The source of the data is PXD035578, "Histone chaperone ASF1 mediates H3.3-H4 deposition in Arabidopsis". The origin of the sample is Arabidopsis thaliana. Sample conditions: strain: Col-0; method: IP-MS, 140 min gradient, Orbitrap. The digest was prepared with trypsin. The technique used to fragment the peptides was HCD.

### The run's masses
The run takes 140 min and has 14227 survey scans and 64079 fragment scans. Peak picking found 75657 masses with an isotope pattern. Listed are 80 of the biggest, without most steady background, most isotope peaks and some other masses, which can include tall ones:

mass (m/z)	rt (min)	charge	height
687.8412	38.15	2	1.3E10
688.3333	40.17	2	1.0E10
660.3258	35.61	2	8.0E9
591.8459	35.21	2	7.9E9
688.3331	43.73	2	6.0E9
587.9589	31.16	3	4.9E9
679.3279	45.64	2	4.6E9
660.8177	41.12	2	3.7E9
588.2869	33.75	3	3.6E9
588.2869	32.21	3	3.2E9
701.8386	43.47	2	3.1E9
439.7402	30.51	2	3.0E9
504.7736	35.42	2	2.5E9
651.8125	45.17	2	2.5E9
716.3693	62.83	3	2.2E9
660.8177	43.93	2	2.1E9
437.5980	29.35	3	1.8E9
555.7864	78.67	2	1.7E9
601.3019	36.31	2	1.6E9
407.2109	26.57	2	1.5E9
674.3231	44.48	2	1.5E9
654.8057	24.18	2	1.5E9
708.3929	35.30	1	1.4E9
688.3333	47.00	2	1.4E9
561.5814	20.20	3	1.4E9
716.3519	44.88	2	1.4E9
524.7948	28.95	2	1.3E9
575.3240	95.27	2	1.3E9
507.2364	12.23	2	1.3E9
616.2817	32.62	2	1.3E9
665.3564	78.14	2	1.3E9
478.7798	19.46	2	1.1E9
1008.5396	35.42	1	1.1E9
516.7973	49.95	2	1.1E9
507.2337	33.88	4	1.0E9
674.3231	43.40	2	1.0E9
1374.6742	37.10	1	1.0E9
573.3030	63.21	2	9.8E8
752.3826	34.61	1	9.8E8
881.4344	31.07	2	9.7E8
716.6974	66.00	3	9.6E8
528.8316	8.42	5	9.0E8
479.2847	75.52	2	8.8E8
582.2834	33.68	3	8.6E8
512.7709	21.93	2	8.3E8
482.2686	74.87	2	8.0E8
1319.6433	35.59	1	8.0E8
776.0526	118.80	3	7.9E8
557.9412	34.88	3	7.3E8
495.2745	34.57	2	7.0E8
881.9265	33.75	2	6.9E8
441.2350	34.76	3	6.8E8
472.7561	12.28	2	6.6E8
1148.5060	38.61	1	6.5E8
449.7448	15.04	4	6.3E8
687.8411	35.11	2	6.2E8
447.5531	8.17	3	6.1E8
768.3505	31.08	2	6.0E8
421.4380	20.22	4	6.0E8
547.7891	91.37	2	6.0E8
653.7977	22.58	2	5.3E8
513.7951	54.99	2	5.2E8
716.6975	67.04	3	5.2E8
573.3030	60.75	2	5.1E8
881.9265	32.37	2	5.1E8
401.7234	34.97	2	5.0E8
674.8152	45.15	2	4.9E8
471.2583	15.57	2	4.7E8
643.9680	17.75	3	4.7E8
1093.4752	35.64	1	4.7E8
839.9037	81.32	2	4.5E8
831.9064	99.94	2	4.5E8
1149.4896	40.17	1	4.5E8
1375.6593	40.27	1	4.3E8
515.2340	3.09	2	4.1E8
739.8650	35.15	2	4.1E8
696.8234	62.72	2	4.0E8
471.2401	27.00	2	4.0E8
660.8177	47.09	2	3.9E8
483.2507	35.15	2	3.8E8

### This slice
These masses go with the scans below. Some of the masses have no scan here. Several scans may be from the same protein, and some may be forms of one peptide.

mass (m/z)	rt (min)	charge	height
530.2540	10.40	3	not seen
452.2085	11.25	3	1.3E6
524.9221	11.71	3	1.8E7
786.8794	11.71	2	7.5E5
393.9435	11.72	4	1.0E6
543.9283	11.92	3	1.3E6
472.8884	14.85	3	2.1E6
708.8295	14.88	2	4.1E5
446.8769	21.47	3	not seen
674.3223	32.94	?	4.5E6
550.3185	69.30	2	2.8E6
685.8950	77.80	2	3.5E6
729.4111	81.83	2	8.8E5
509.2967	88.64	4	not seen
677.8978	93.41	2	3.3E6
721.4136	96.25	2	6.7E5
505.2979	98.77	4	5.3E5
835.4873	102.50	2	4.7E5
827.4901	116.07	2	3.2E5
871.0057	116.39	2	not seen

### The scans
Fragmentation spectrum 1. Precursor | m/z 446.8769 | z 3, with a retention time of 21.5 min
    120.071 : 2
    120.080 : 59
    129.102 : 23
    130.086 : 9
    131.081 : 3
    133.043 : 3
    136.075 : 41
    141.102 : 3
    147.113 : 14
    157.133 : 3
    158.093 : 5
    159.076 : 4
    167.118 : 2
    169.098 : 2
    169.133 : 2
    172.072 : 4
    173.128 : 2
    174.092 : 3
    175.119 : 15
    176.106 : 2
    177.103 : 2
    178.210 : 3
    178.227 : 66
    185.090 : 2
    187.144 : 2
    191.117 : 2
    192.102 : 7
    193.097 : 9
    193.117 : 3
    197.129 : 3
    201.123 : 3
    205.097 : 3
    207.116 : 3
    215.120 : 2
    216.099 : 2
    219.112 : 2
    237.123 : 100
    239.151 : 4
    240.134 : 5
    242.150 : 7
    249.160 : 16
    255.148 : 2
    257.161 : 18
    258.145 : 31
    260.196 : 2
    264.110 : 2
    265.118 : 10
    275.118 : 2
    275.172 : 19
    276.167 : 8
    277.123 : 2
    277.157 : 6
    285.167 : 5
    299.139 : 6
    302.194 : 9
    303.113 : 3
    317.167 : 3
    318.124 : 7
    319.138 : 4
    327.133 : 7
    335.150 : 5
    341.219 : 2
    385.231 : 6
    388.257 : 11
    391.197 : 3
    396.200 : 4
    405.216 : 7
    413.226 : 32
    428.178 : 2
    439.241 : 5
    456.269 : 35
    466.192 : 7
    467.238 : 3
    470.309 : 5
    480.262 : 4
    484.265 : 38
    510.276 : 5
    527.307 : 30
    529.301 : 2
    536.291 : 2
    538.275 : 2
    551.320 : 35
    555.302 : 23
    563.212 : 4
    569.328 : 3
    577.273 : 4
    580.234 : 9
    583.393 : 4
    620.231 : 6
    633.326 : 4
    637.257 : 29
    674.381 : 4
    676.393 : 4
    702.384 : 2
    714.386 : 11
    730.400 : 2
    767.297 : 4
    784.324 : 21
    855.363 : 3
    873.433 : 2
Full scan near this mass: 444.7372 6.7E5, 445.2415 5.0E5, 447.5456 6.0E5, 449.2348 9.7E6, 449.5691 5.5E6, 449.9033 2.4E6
Peak assignments:
120.080,imm. F
133.043,imm. C(cam)
158.093,y1-NH3
175.119,y1
207.116,b4++
285.167,b3
303.113,int(GNM)
318.124,y2-NH3
319.138,int(FGN)
335.150,y2
385.231,a4
396.200,b4-NH3
413.226,b4
428.178,y7++
456.269,a5
466.192,y3
467.238,b5-NH3
484.265,b5
527.307,a6
538.275,b6-NH3
555.302,b6
563.212,y4-NH3
580.234,y4
620.231,y5-NH3
637.257,y5
767.297,y6-NH3
784.324,y6
855.363,y7
873.433,b9
Suggested sequence: RAGQAAFGNMC[Carbamidomethyl]R 99%
From: Large ribosomal subunit protein uL4y (RPL4D, P49691) (or a close relative)

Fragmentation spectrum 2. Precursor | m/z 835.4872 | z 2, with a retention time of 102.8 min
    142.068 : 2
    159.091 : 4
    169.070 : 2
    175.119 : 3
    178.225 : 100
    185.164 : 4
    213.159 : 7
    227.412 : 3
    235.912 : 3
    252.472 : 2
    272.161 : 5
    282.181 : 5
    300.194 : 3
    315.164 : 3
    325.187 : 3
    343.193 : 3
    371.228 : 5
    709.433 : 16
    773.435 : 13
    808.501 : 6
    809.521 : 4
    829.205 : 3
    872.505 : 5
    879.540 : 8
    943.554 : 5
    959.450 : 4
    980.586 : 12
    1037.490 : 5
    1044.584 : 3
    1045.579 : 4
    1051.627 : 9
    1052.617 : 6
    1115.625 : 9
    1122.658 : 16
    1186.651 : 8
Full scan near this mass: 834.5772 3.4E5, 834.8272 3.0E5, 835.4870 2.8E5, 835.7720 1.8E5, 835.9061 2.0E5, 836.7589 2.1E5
Peak assignments:
175.119,y1
185.164,a2
213.159,b2
272.161,int(SAI)
282.181,b3-H2O
300.194,b3
315.164,int(AATA)
371.228,b4
709.433,b8-H2O
773.435,y7
808.501,y8-CH4SO
872.505,y8
879.540,b10-H2O
943.554,y9
980.586,y10-CH4SO
1044.584,y10
1045.579,y10 iso1
1051.627,y11-CH4SO
1115.625,y11
1122.658,y12-CH4SO
1186.651,y12
Suggested sequence: IVSAIAATAVPALVM[Oxidation]AR 99%
From: Large ribosomal subunit protein uL4y (RPL4D, P49691) (or a close relative)

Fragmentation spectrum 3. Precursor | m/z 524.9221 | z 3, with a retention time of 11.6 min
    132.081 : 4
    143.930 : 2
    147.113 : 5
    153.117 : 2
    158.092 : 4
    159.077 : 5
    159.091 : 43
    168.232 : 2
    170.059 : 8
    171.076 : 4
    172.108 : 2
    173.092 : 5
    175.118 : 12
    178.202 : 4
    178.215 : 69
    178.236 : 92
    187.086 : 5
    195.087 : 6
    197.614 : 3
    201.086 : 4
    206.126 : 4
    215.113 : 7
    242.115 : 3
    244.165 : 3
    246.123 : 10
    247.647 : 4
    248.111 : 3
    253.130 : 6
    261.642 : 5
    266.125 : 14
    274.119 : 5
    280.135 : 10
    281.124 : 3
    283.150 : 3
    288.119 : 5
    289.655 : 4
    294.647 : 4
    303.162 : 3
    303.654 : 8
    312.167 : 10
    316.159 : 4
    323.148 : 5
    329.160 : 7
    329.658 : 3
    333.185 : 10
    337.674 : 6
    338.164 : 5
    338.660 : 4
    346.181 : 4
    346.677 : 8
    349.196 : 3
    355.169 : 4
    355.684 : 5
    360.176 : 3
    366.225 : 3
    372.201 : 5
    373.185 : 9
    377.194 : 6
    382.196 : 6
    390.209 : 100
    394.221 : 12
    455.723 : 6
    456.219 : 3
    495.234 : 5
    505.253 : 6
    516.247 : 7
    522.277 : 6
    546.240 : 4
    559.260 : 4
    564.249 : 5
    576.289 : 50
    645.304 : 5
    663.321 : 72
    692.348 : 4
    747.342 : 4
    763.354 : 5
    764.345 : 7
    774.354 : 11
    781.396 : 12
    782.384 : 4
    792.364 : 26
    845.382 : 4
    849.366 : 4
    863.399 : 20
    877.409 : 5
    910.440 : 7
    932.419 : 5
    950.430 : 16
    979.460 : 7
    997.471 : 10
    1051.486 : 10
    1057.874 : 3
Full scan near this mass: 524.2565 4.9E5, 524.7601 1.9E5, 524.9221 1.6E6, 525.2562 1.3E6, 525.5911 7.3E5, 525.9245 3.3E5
Peak assignments:
158.092,y1-NH3
159.077,int(SA)
159.091,imm. W
173.092,int(AE-CO)
175.118,y1
195.087,int(GH)
197.614,b4++
201.086,int(AE)
215.113,y2-NH3
246.123,int(SW-CO)
253.130,b5-NH3++
261.642,b5++
266.125,int(HQ)
274.119,int(SW)
280.135,y5-NH3++
288.119,int(SAE)
303.162,b6-H2O++
303.654,b6-NH3++
312.167,b6++
316.159,y3-NH3
323.148,int(GHQ)
333.185,y3
346.677,b7-H2O++
355.684,b7++
366.225,a4
372.201,y4-H2O
373.185,y4-NH3
377.194,b4-NH3
382.196,b8-H2O++
390.209,y4
394.221,b4
455.723,b9++
505.253,b5-NH3
522.277,b5
559.260,y5-NH3
576.289,y5
645.304,y6-H2O
663.321,y6
692.348,b7-H2O
774.354,y7-H2O
781.396,b8
792.364,y7
845.382,y8-H2O
863.399,y8
910.440,b9
932.419,y9-H2O
950.430,y9
979.460,b10-H2O
997.471,b10
1051.486,y10
Suggested sequence: KAGHQTSAESWGTGR 99%
From: Large ribosomal subunit protein uL4y (RPL4D, P49691) (or a close relative)

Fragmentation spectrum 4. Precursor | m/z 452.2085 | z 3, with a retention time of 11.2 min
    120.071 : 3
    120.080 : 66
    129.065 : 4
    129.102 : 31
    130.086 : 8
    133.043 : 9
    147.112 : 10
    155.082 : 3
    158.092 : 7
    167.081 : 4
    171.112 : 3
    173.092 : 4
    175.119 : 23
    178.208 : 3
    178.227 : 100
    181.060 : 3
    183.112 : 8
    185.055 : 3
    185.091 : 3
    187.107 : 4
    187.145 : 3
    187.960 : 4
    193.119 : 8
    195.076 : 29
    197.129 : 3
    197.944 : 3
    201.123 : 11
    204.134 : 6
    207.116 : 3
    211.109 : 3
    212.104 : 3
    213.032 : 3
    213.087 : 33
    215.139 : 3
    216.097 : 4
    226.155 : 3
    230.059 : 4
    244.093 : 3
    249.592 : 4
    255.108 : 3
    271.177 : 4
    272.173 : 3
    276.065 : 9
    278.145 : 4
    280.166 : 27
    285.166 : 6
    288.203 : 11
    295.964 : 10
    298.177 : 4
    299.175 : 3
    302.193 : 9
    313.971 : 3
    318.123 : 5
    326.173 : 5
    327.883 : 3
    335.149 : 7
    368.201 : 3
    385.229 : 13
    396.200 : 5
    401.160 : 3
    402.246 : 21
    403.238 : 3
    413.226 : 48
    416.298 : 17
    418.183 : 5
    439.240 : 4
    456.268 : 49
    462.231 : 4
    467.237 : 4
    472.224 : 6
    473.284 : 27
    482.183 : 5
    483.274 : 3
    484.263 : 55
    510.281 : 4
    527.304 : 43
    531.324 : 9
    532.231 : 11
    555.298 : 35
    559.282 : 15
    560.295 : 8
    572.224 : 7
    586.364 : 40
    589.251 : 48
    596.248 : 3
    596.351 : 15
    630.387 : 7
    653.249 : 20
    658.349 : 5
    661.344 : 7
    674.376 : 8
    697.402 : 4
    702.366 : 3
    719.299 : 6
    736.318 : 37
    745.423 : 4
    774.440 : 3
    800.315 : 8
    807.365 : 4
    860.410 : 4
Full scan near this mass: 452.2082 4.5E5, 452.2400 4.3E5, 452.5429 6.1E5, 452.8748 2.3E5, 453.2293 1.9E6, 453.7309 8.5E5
Relative to scan 1, this peptide measures about 15.99 Da heavier. Shared peaks include scan 1's b3, b4, b4++, b5, b6, y1 and y2. Shifted by that mass: that scan's y3 to 482.183, y5 to 653.249, y6 to 800.315.
Peak assignments:
120.080,imm. F
133.043,imm. C(cam)
158.092,y1-NH3
175.119,y1
207.116,b4++
285.166,b3
318.123,y2-NH3
335.149,y2
385.229,a4
396.200,b4-NH3
413.226,b4
418.183,y3-CH4SO
456.268,a5
467.237,b5-NH3
482.183,y3
484.263,b5
527.304,a6
532.231,y4-CH4SO
555.298,b6
589.251,y5-CH4SO
653.249,y5
674.376,a7
702.366,b7
736.318,y6-CH4SO
800.315,y6
Suggested sequence: RAGQAAFGNM[Oxidation]C[Carbamidomethyl]R 99%
From: Large ribosomal subunit protein uL4y (RPL4D, P49691) (or a close relative)

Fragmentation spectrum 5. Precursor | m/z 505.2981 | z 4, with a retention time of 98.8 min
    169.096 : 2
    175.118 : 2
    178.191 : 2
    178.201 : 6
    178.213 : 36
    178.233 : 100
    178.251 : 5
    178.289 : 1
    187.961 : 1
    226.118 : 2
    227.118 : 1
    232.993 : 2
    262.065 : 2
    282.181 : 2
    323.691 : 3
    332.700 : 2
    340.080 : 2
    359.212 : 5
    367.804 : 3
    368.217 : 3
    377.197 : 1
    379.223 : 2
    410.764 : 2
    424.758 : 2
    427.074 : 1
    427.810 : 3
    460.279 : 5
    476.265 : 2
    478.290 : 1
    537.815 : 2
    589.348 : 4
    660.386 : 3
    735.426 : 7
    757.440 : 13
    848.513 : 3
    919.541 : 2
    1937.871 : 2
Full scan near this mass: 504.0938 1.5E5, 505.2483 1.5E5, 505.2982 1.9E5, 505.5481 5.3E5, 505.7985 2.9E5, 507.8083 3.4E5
Peak assignments:
175.118,y1
282.181,int(PAL)
323.691,b6-H2O++
332.700,b6++
359.212,b7-H2O++
368.217,b7++
377.197,y3
379.223,y7++
424.758,b8++
460.279,b9++
476.265,y4
478.290,b4
589.348,y5
660.386,y6
735.426,b7
757.440,y7
848.513,b8
919.541,b9
Suggested sequence: RHAIVSAIAATAVPALVMAR 99%
From: Large ribosomal subunit protein uL4y (RPL4D, P49691) (or a close relative)

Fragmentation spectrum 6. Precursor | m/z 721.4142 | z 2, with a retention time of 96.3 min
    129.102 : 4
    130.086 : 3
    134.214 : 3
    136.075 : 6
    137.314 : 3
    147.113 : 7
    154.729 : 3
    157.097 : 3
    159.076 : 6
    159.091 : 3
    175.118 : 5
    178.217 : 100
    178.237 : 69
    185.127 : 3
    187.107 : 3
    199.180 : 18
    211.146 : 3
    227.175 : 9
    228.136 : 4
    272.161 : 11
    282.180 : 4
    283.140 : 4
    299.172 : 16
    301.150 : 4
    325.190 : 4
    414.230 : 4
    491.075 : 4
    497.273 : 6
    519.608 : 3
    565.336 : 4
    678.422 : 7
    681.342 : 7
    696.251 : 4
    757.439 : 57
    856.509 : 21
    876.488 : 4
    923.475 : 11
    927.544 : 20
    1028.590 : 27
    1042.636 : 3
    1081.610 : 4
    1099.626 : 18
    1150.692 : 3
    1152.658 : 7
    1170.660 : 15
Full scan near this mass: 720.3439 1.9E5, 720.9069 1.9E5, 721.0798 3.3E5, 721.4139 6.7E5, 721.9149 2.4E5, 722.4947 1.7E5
Against scan 5, the neutral mass is about 576.35 Da lighter. Recurring here: scan 5's y1 and y7. Shifted by that mass: scan 5's b7 to 159.076 (b2 here), b8 to 272.161 (b3 here).
Peak assignments:
159.076,b2
175.118,y1
272.161,b3
282.180,int(PAL)
325.190,b4-H2O
414.230,b5
497.273,b6-H2O
757.439,y7
856.509,y8
927.544,y9
1028.590,y10
1081.610,y11-H2O
1099.626,y11
1152.658,y12-H2O
1170.660,y12
Suggested sequence: SAIAATAVPALVMAR 99%
From: Large ribosomal subunit protein uL4y (RPL4D, P49691) (or a close relative)

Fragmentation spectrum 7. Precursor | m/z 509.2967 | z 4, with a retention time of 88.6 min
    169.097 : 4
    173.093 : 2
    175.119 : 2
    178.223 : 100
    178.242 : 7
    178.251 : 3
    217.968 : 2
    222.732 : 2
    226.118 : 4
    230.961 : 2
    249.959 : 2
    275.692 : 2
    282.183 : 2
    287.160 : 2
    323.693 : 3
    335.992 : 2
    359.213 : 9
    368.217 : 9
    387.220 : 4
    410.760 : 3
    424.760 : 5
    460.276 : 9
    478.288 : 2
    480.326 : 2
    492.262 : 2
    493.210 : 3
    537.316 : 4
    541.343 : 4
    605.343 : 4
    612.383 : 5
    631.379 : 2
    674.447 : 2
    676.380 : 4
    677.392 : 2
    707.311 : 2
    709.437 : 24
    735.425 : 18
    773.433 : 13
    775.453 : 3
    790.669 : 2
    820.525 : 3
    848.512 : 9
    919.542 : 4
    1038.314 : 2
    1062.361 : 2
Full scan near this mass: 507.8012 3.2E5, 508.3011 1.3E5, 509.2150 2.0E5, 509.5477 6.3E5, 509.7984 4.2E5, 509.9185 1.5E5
Relative to scan 5, the neutral mass is about 15.99 Da heavier. Shared peaks include scan 5's b4, b7, b7++, b8, b8++, b9, b9++ and y1. Shifted by that mass, divided by the ion's charge: that scan's y4 to 492.262, y5 to 605.343, y6 to 676.380, y7 to 773.433, y7++ to 387.220.
Peak assignments:
175.119,y1
282.183,int(PAL)
323.693,b6-H2O++
359.213,b7-H2O++
368.217,b7++
387.220,y7++
424.760,b8++
460.276,b9++
478.288,b4
492.262,y4
537.316,b11-H2O++
541.343,y5-CH4SO
605.343,y5
612.383,y6-CH4SO
676.380,y6
709.437,y7-CH4SO
735.425,b7
773.433,y7
848.512,b8
919.542,b9
Suggested sequence: RHAIVSAIAATAVPALVM[Oxidation]AR 90%
From: Large ribosomal subunit protein uL4y (RPL4D, P49691) (or a close relative)

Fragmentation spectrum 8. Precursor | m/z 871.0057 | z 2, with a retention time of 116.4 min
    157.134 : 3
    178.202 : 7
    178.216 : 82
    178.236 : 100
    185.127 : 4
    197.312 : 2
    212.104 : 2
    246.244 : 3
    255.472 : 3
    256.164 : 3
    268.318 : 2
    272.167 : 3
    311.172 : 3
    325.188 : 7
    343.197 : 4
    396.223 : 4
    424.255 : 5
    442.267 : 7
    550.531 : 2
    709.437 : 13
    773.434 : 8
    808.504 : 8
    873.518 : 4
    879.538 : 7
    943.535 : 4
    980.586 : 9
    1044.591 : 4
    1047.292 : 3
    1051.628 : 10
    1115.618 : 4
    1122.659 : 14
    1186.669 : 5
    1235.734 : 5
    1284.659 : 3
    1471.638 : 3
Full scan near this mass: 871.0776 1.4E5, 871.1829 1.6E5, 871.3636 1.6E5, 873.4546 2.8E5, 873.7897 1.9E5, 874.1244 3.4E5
Compared with scan 2, this peptide measures about 71.04 Da heavier. Recurring here: scan 2's y7, y9, y10, y11 and y12. Moved by the same mass: scan 2's b4 to 442.267 (b5 here).
Peak assignments:
157.134,a2
185.127,b2
424.255,b5-H2O
442.267,b5
709.437,y7-CH4SO
773.434,y7
808.504,y8-CH4SO
879.538,y9-CH4SO
943.535,y9
980.586,y10-CH4SO
1044.591,y10
1051.628,y11-CH4SO
1115.618,y11
1122.659,y12-CH4SO
1186.669,y12
Suggested sequence: AIVSAIAATAVPALVM[Oxidation]AR 90%
From: Large ribosomal subunit protein uL4y (RPL4D, P49691) (or a close relative)

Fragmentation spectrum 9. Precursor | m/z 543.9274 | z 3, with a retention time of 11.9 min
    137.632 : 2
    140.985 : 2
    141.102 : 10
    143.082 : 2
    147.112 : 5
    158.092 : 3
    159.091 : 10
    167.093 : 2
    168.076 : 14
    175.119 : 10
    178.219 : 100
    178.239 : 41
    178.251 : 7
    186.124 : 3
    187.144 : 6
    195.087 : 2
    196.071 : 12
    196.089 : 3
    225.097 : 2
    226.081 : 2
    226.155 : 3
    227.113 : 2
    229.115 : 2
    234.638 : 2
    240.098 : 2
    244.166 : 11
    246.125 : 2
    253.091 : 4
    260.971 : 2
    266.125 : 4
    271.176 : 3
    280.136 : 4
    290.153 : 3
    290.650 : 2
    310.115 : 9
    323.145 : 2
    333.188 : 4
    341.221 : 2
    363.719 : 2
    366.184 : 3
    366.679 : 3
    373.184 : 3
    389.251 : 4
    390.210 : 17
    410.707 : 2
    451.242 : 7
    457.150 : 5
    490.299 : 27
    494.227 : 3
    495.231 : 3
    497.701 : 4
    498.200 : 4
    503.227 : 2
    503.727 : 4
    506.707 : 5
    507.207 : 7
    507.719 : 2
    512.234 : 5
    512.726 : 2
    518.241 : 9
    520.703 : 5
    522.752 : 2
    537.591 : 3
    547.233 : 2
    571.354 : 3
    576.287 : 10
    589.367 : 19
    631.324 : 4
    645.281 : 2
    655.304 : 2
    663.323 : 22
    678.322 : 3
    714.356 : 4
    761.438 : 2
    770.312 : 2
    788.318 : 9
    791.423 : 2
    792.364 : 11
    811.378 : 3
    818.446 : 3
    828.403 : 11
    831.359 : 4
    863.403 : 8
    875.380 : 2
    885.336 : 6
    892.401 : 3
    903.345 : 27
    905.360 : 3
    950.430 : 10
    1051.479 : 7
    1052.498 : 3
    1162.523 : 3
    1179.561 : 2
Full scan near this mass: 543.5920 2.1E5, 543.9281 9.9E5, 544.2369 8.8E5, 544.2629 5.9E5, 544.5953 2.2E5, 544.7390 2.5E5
Peak assignments:
158.092,y1-NH3
159.091,imm. W
175.119,y1
186.124,b1
266.125,int(AGH)
280.136,y5-NH3++
290.153,b5++
323.145,int(GHQ)
333.188,y3
373.184,y4-NH3
390.210,y4
410.707,b8-H2O++
451.242,b4
576.287,y5
663.323,y6
792.364,y7
863.403,y8
950.430,y9
1051.479,y10
1162.523,y11-NH3
Suggested sequence: [Carbamidomethyl]-KAGHQTSAESWGTGR 45%; or K[Carbamidomethyl]AGHQTSAESWGTGR 35%; or KAGH[Carbamidomethyl]QTSAESWGTGR 5%
Too few site-determining ions to place the modification firmly.
From: Large ribosomal subunit protein uL4y (RPL4D, P49691) (or a close relative)

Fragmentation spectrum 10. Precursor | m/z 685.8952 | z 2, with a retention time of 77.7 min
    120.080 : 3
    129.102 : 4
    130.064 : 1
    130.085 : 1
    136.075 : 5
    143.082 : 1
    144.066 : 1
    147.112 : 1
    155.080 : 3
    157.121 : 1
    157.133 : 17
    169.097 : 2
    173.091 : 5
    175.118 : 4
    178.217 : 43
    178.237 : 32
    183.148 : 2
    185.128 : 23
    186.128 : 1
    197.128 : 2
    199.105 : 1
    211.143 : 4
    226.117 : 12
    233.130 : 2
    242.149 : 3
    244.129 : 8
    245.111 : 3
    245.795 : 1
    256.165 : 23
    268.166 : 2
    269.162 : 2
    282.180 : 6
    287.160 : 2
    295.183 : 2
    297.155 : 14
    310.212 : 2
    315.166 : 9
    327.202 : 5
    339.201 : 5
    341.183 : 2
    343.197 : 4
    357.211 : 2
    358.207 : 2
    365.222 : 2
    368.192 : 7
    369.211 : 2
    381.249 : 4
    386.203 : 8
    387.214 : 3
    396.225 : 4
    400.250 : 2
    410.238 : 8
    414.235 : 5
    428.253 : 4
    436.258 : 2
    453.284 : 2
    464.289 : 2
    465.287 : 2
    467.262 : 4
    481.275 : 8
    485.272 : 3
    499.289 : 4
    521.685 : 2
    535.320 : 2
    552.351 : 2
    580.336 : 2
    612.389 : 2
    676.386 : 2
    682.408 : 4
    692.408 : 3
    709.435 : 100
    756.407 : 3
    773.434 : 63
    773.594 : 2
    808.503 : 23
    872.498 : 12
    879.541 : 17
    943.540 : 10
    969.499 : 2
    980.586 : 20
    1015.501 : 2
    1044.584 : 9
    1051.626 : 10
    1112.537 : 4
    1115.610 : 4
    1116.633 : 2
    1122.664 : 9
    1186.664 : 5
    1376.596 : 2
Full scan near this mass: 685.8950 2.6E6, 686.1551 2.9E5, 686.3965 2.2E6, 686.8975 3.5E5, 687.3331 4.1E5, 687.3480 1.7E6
Compared with scan 2, the neutral mass is about 299.18 Da lighter. Shared peaks include that scan's y1, y7, y8, y9, y10, y11 and y12.
Peak assignments:
157.133,a2
175.118,y1
185.128,b2
226.117,int(AAT-H2O)
244.129,int(AAT)
256.165,b3
268.166,int(AVP)
282.180,int(PAL)
315.166,int(AATA)
327.202,b4
339.201,int(AVPA)
343.197,int(ATAV)
357.211,int(IAAT)
369.211,int(TAVP)
381.249,int(VPAL)
387.214,y7++
410.238,b5-H2O
428.253,b5
481.275,b6-H2O
499.289,b6
580.336,b7-H2O
676.386,y6
709.435,y7-CH4SO
756.407,y7-NH3
773.434,y7
808.503,y8-CH4SO
872.498,y8
879.541,b10
943.540,y9
980.586,y10-CH4SO
1044.584,y10
1051.626,y11-CH4SO
1115.610,y11
1122.664,y12-CH4SO
1186.664,y12
Suggested sequence: AIAATAVPALVM[Oxidation]AR 99%
From: Large ribosomal subunit protein uL4y (RPL4D, P49691) (or a close relative)

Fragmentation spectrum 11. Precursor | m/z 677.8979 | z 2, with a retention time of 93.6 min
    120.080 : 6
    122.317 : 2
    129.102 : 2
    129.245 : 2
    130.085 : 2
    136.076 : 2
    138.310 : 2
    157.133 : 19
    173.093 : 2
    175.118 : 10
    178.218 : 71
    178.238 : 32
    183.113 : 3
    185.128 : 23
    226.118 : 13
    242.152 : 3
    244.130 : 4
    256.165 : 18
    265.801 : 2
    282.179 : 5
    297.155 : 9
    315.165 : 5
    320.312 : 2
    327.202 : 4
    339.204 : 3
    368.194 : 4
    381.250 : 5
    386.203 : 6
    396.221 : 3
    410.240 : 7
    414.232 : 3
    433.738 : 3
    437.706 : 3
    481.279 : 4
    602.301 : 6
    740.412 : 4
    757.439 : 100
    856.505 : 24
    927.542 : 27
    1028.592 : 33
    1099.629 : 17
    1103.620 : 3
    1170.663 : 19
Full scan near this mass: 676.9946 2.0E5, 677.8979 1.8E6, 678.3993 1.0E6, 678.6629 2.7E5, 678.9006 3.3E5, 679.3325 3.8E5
Compared with scan 10, the neutral mass is about 15.99 Da lighter. Recurring here: scan 10's b2, b3, b4 and y1. Shifted by that mass: scan 10's y7 to 757.439, y8 to 856.505, y9 to 927.542, y10 to 1028.592, y11 to 1099.629.
Peak assignments:
157.133,a2
173.093,int(AT)
175.118,y1
185.128,b2
226.118,int(AAT-H2O)
244.130,int(AAT)
256.165,b3
282.179,int(PAL)
315.165,int(AATA)
327.202,b4
339.204,int(AVPA)
381.250,int(VPAL)
410.240,b5-H2O
481.279,b6-H2O
740.412,y7-NH3
757.439,y7
856.505,y8
927.542,y9
1028.592,y10
1099.629,y11
1170.663,y12
Suggested sequence: AIAATAVPALVMAR 99%
From: Large ribosomal subunit protein uL4y (RPL4D, P49691) (or a close relative)

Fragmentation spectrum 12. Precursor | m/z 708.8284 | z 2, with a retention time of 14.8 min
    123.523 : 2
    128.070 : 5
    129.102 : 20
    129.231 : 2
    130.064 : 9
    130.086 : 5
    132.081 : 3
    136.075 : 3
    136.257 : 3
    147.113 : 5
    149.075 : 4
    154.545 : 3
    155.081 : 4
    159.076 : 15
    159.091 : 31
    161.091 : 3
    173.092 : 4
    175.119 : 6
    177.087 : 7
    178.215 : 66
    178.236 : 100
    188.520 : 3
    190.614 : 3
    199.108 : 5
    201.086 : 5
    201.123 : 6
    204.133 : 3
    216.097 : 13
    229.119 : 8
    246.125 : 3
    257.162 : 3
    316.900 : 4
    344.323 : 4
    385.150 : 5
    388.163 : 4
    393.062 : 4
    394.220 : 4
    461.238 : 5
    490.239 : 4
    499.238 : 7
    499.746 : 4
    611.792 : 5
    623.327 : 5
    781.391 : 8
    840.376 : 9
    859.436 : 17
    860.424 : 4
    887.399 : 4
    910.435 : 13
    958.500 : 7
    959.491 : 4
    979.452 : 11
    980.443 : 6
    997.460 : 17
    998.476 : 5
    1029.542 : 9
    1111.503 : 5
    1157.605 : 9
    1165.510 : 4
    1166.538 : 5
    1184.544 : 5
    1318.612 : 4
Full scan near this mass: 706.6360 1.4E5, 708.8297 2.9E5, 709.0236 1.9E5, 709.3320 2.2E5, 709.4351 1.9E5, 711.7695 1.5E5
Compared with scan 3, this peptide measures about 156.10 Da lighter. The peaks in common include scan 3's b4, b8, b9 and b10. Moved by the same mass: scan 3's y3 to 177.087 (y2 here).
Peak assignments:
159.076,y2-H2O
159.091,imm. W
177.087,y2
216.097,y3-H2O
257.162,b3
394.220,b4
490.239,b10-H2O++
499.238,b10++
611.792,b12-H2O++
623.327,b6
781.391,b8
910.435,b9
979.452,b10-H2O
980.443,b10-NH3
997.460,b10
1166.538,b11-NH3
Suggested sequence: KAGHQTSAESWGTG 99%
From: Large ribosomal subunit protein uL4y (RPL4D, P49691) (or a close relative)

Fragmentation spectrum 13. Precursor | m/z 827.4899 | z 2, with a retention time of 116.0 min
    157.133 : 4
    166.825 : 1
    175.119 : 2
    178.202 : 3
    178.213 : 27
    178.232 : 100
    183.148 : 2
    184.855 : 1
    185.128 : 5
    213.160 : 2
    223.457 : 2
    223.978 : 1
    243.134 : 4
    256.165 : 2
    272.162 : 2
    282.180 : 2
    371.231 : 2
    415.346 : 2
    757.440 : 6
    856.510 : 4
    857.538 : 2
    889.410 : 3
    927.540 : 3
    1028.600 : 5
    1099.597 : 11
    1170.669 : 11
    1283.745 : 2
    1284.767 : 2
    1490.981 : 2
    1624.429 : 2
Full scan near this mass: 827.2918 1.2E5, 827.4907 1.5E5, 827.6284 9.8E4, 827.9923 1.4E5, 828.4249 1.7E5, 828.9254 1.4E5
Relative to scan 2, the neutral mass is about 15.99 Da lighter. Recurring here: that scan's b2, b4 and y1. Shifted by that mass: that scan's y7 to 757.440, y8 to 856.510, y9 to 927.540, y10 to 1028.600, y12 to 1170.669.
Peak assignments:
175.119,y1
213.160,b2
282.180,b3-H2O
371.231,b4
757.440,y7
856.510,y8
927.540,y9
1028.600,y10
1170.669,y12
1283.745,y13
Suggested sequence: IVSAIAATAVPALVMAR 99%
From: Large ribosomal subunit protein uL4y (RPL4D, P49691) (or a close relative)

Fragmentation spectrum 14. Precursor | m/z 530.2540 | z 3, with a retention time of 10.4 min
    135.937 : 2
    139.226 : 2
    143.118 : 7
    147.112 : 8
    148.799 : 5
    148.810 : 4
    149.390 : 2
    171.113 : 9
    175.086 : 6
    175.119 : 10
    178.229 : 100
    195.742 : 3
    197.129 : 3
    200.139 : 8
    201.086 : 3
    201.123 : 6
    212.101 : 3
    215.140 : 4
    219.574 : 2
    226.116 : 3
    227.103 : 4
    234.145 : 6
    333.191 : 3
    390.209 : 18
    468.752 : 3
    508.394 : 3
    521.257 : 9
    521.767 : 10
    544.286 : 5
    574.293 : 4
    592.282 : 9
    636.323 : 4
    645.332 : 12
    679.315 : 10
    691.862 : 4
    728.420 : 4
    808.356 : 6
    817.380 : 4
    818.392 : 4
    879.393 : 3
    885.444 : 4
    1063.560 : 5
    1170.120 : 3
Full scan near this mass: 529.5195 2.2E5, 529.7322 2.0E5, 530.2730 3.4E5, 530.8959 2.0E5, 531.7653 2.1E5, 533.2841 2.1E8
Against scan 3, this peptide measures about 16.00 Da heavier. Recurring here: that scan's y1, y3 and y4. Moved by the same mass: that scan's y5 to 592.282, y6 to 679.315, y7 to 808.356, y8 to 879.393.
Peak assignments:
175.119,y1
200.139,b2
333.191,y3
390.209,y4
592.282,y5
679.315,y6
808.356,y7
879.393,y8
Suggested sequence: KAGHQTSAESW[Oxidation]GTGR 90%
From: Large ribosomal subunit protein uL4y (RPL4D, P49691) (or a close relative)

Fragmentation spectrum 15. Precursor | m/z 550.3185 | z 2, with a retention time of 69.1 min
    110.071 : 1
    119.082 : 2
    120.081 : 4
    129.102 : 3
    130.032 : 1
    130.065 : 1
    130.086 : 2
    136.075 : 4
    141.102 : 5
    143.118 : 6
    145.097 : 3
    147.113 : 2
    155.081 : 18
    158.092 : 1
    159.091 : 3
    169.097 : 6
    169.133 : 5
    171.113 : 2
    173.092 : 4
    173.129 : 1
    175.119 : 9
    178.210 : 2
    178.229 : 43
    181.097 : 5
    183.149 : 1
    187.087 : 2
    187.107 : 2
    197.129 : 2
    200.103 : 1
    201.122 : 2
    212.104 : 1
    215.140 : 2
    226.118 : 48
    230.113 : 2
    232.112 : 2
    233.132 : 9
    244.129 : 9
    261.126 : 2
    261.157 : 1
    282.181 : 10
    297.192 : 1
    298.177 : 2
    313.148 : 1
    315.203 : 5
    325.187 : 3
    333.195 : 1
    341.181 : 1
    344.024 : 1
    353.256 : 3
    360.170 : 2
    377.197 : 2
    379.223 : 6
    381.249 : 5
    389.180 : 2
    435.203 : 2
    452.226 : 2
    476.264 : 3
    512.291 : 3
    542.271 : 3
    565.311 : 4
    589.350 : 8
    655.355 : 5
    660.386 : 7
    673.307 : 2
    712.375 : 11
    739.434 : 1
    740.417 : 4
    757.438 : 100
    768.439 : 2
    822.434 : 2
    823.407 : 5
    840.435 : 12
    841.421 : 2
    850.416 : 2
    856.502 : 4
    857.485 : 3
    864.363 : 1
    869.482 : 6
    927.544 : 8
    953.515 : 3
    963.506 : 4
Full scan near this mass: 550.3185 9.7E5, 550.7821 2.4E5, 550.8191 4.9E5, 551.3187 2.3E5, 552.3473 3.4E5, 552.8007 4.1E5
Compared with scan 11, this peptide measures about 255.16 Da lighter. The peaks in common include that scan's y1, y7, y8 and y9.
Peak assignments:
141.102,int(PA-CO)
143.118,int(AV-CO)
145.097,a2
155.081,b2-H2O
158.092,y1-NH3
169.097,int(PA)
169.133,int(VP-CO)
171.113,int(AV)
173.092,b2
175.119,y1
197.129,int(VP)
226.118,b3-H2O
244.129,b3
282.181,int(PAL)
325.187,b4-H2O
360.170,y3-NH3
377.197,y3
379.223,y7++
381.249,int(VPAL)
476.264,y4
512.291,int(PALVM)
589.350,y5
660.386,y6
740.417,y7-NH3
757.438,y7
856.502,y8
927.544,y9
Suggested sequence: ATAVPALVMAR 99%
From: Large ribosomal subunit protein uL4y (RPL4D, P49691) (or a close relative)

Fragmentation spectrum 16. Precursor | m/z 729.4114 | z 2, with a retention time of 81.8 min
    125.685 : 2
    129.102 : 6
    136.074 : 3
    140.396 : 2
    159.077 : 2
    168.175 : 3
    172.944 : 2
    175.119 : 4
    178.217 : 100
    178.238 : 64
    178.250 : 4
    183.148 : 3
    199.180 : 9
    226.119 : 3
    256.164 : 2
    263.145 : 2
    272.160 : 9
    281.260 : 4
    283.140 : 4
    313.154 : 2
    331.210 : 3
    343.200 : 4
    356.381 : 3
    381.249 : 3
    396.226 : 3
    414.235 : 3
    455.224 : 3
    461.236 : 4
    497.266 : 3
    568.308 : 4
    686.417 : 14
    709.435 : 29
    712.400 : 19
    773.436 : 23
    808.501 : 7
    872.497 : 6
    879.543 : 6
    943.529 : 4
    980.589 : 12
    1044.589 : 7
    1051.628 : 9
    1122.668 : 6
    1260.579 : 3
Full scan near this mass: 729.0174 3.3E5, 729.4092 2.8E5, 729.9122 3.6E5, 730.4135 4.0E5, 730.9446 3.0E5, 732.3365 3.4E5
Compared with scan 6, this peptide measures about 15.99 Da heavier. Shared peaks include scan 6's b2, b3, b5 and y1. Moved by the same mass: that scan's y7 to 773.436, y8 to 872.497, y10 to 1044.589.
Peak assignments:
159.077,b2
175.119,y1
272.160,b3
343.200,b4
396.226,b5-H2O
414.235,b5
568.308,b7-H2O
709.435,y7-CH4SO
773.436,y7
808.501,y8-CH4SO
872.497,y8
879.543,y9-CH4SO
980.589,y10-CH4SO
1044.589,y10
1051.628,y11-CH4SO
1122.668,y12-CH4SO
Suggested sequence: SAIAATAVPALVM[Oxidation]AR 99%
From: Large ribosomal subunit protein uL4y (RPL4D, P49691) (or a close relative)

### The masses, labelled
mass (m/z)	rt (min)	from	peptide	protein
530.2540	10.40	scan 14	KAGHQTSAESW[Oxidation]GTGR	RPL4D (or a close relative)
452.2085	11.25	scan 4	RAGQAAFGNM[Oxidation]C[Carbamidomethyl]R	RPL4D (or a close relative)
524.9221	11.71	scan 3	KAGHQTSAESWGTGR	RPL4D (or a close relative)
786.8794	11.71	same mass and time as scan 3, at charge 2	KAGHQTSAESWGTGR	RPL4D (or a close relative)
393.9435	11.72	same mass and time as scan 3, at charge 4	KAGHQTSAESWGTGR	RPL4D (or a close relative)
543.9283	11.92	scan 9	[Carbamidomethyl]-KAGHQTSAESWGTGR (site uncertain)	RPL4D (or a close relative)
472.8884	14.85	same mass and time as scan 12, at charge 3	KAGHQTSAESWGTG	RPL4D (or a close relative)
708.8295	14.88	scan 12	KAGHQTSAESWGTG	RPL4D (or a close relative)
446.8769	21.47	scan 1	RAGQAAFGNMC[Carbamidomethyl]R	RPL4D (or a close relative)
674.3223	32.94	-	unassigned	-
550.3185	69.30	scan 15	ATAVPALVMAR	RPL4D (or a close relative)
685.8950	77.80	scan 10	AIAATAVPALVM[Oxidation]AR	RPL4D (or a close relative)
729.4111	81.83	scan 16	SAIAATAVPALVM[Oxidation]AR	RPL4D (or a close relative)
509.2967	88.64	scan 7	RHAIVSAIAATAVPALVM[Oxidation]AR	RPL4D (or a close relative)
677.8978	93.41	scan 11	AIAATAVPALVMAR	RPL4D (or a close relative)
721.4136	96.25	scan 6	SAIAATAVPALVMAR	RPL4D (or a close relative)
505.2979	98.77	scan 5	RHAIVSAIAATAVPALVMAR	RPL4D (or a close relative)
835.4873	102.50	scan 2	IVSAIAATAVPALVM[Oxidation]AR	RPL4D (or a close relative)
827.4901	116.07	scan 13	IVSAIAATAVPALVMAR	RPL4D (or a close relative)
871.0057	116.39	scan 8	AIVSAIAATAVPALVM[Oxidation]AR	RPL4D (or a close relative)

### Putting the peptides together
- Scans 1, 2, 3, 4, 5, 6, 7, 8, 9, 10, 11, 12, 13, 14, 15 and 16: 9 peptides of Large ribosomal subunit protein uL4y (RPL4D, P49691). These scans cover residues 63-77, 92-103 and 127-146 of its 407 residues. Each could also come from a close relative.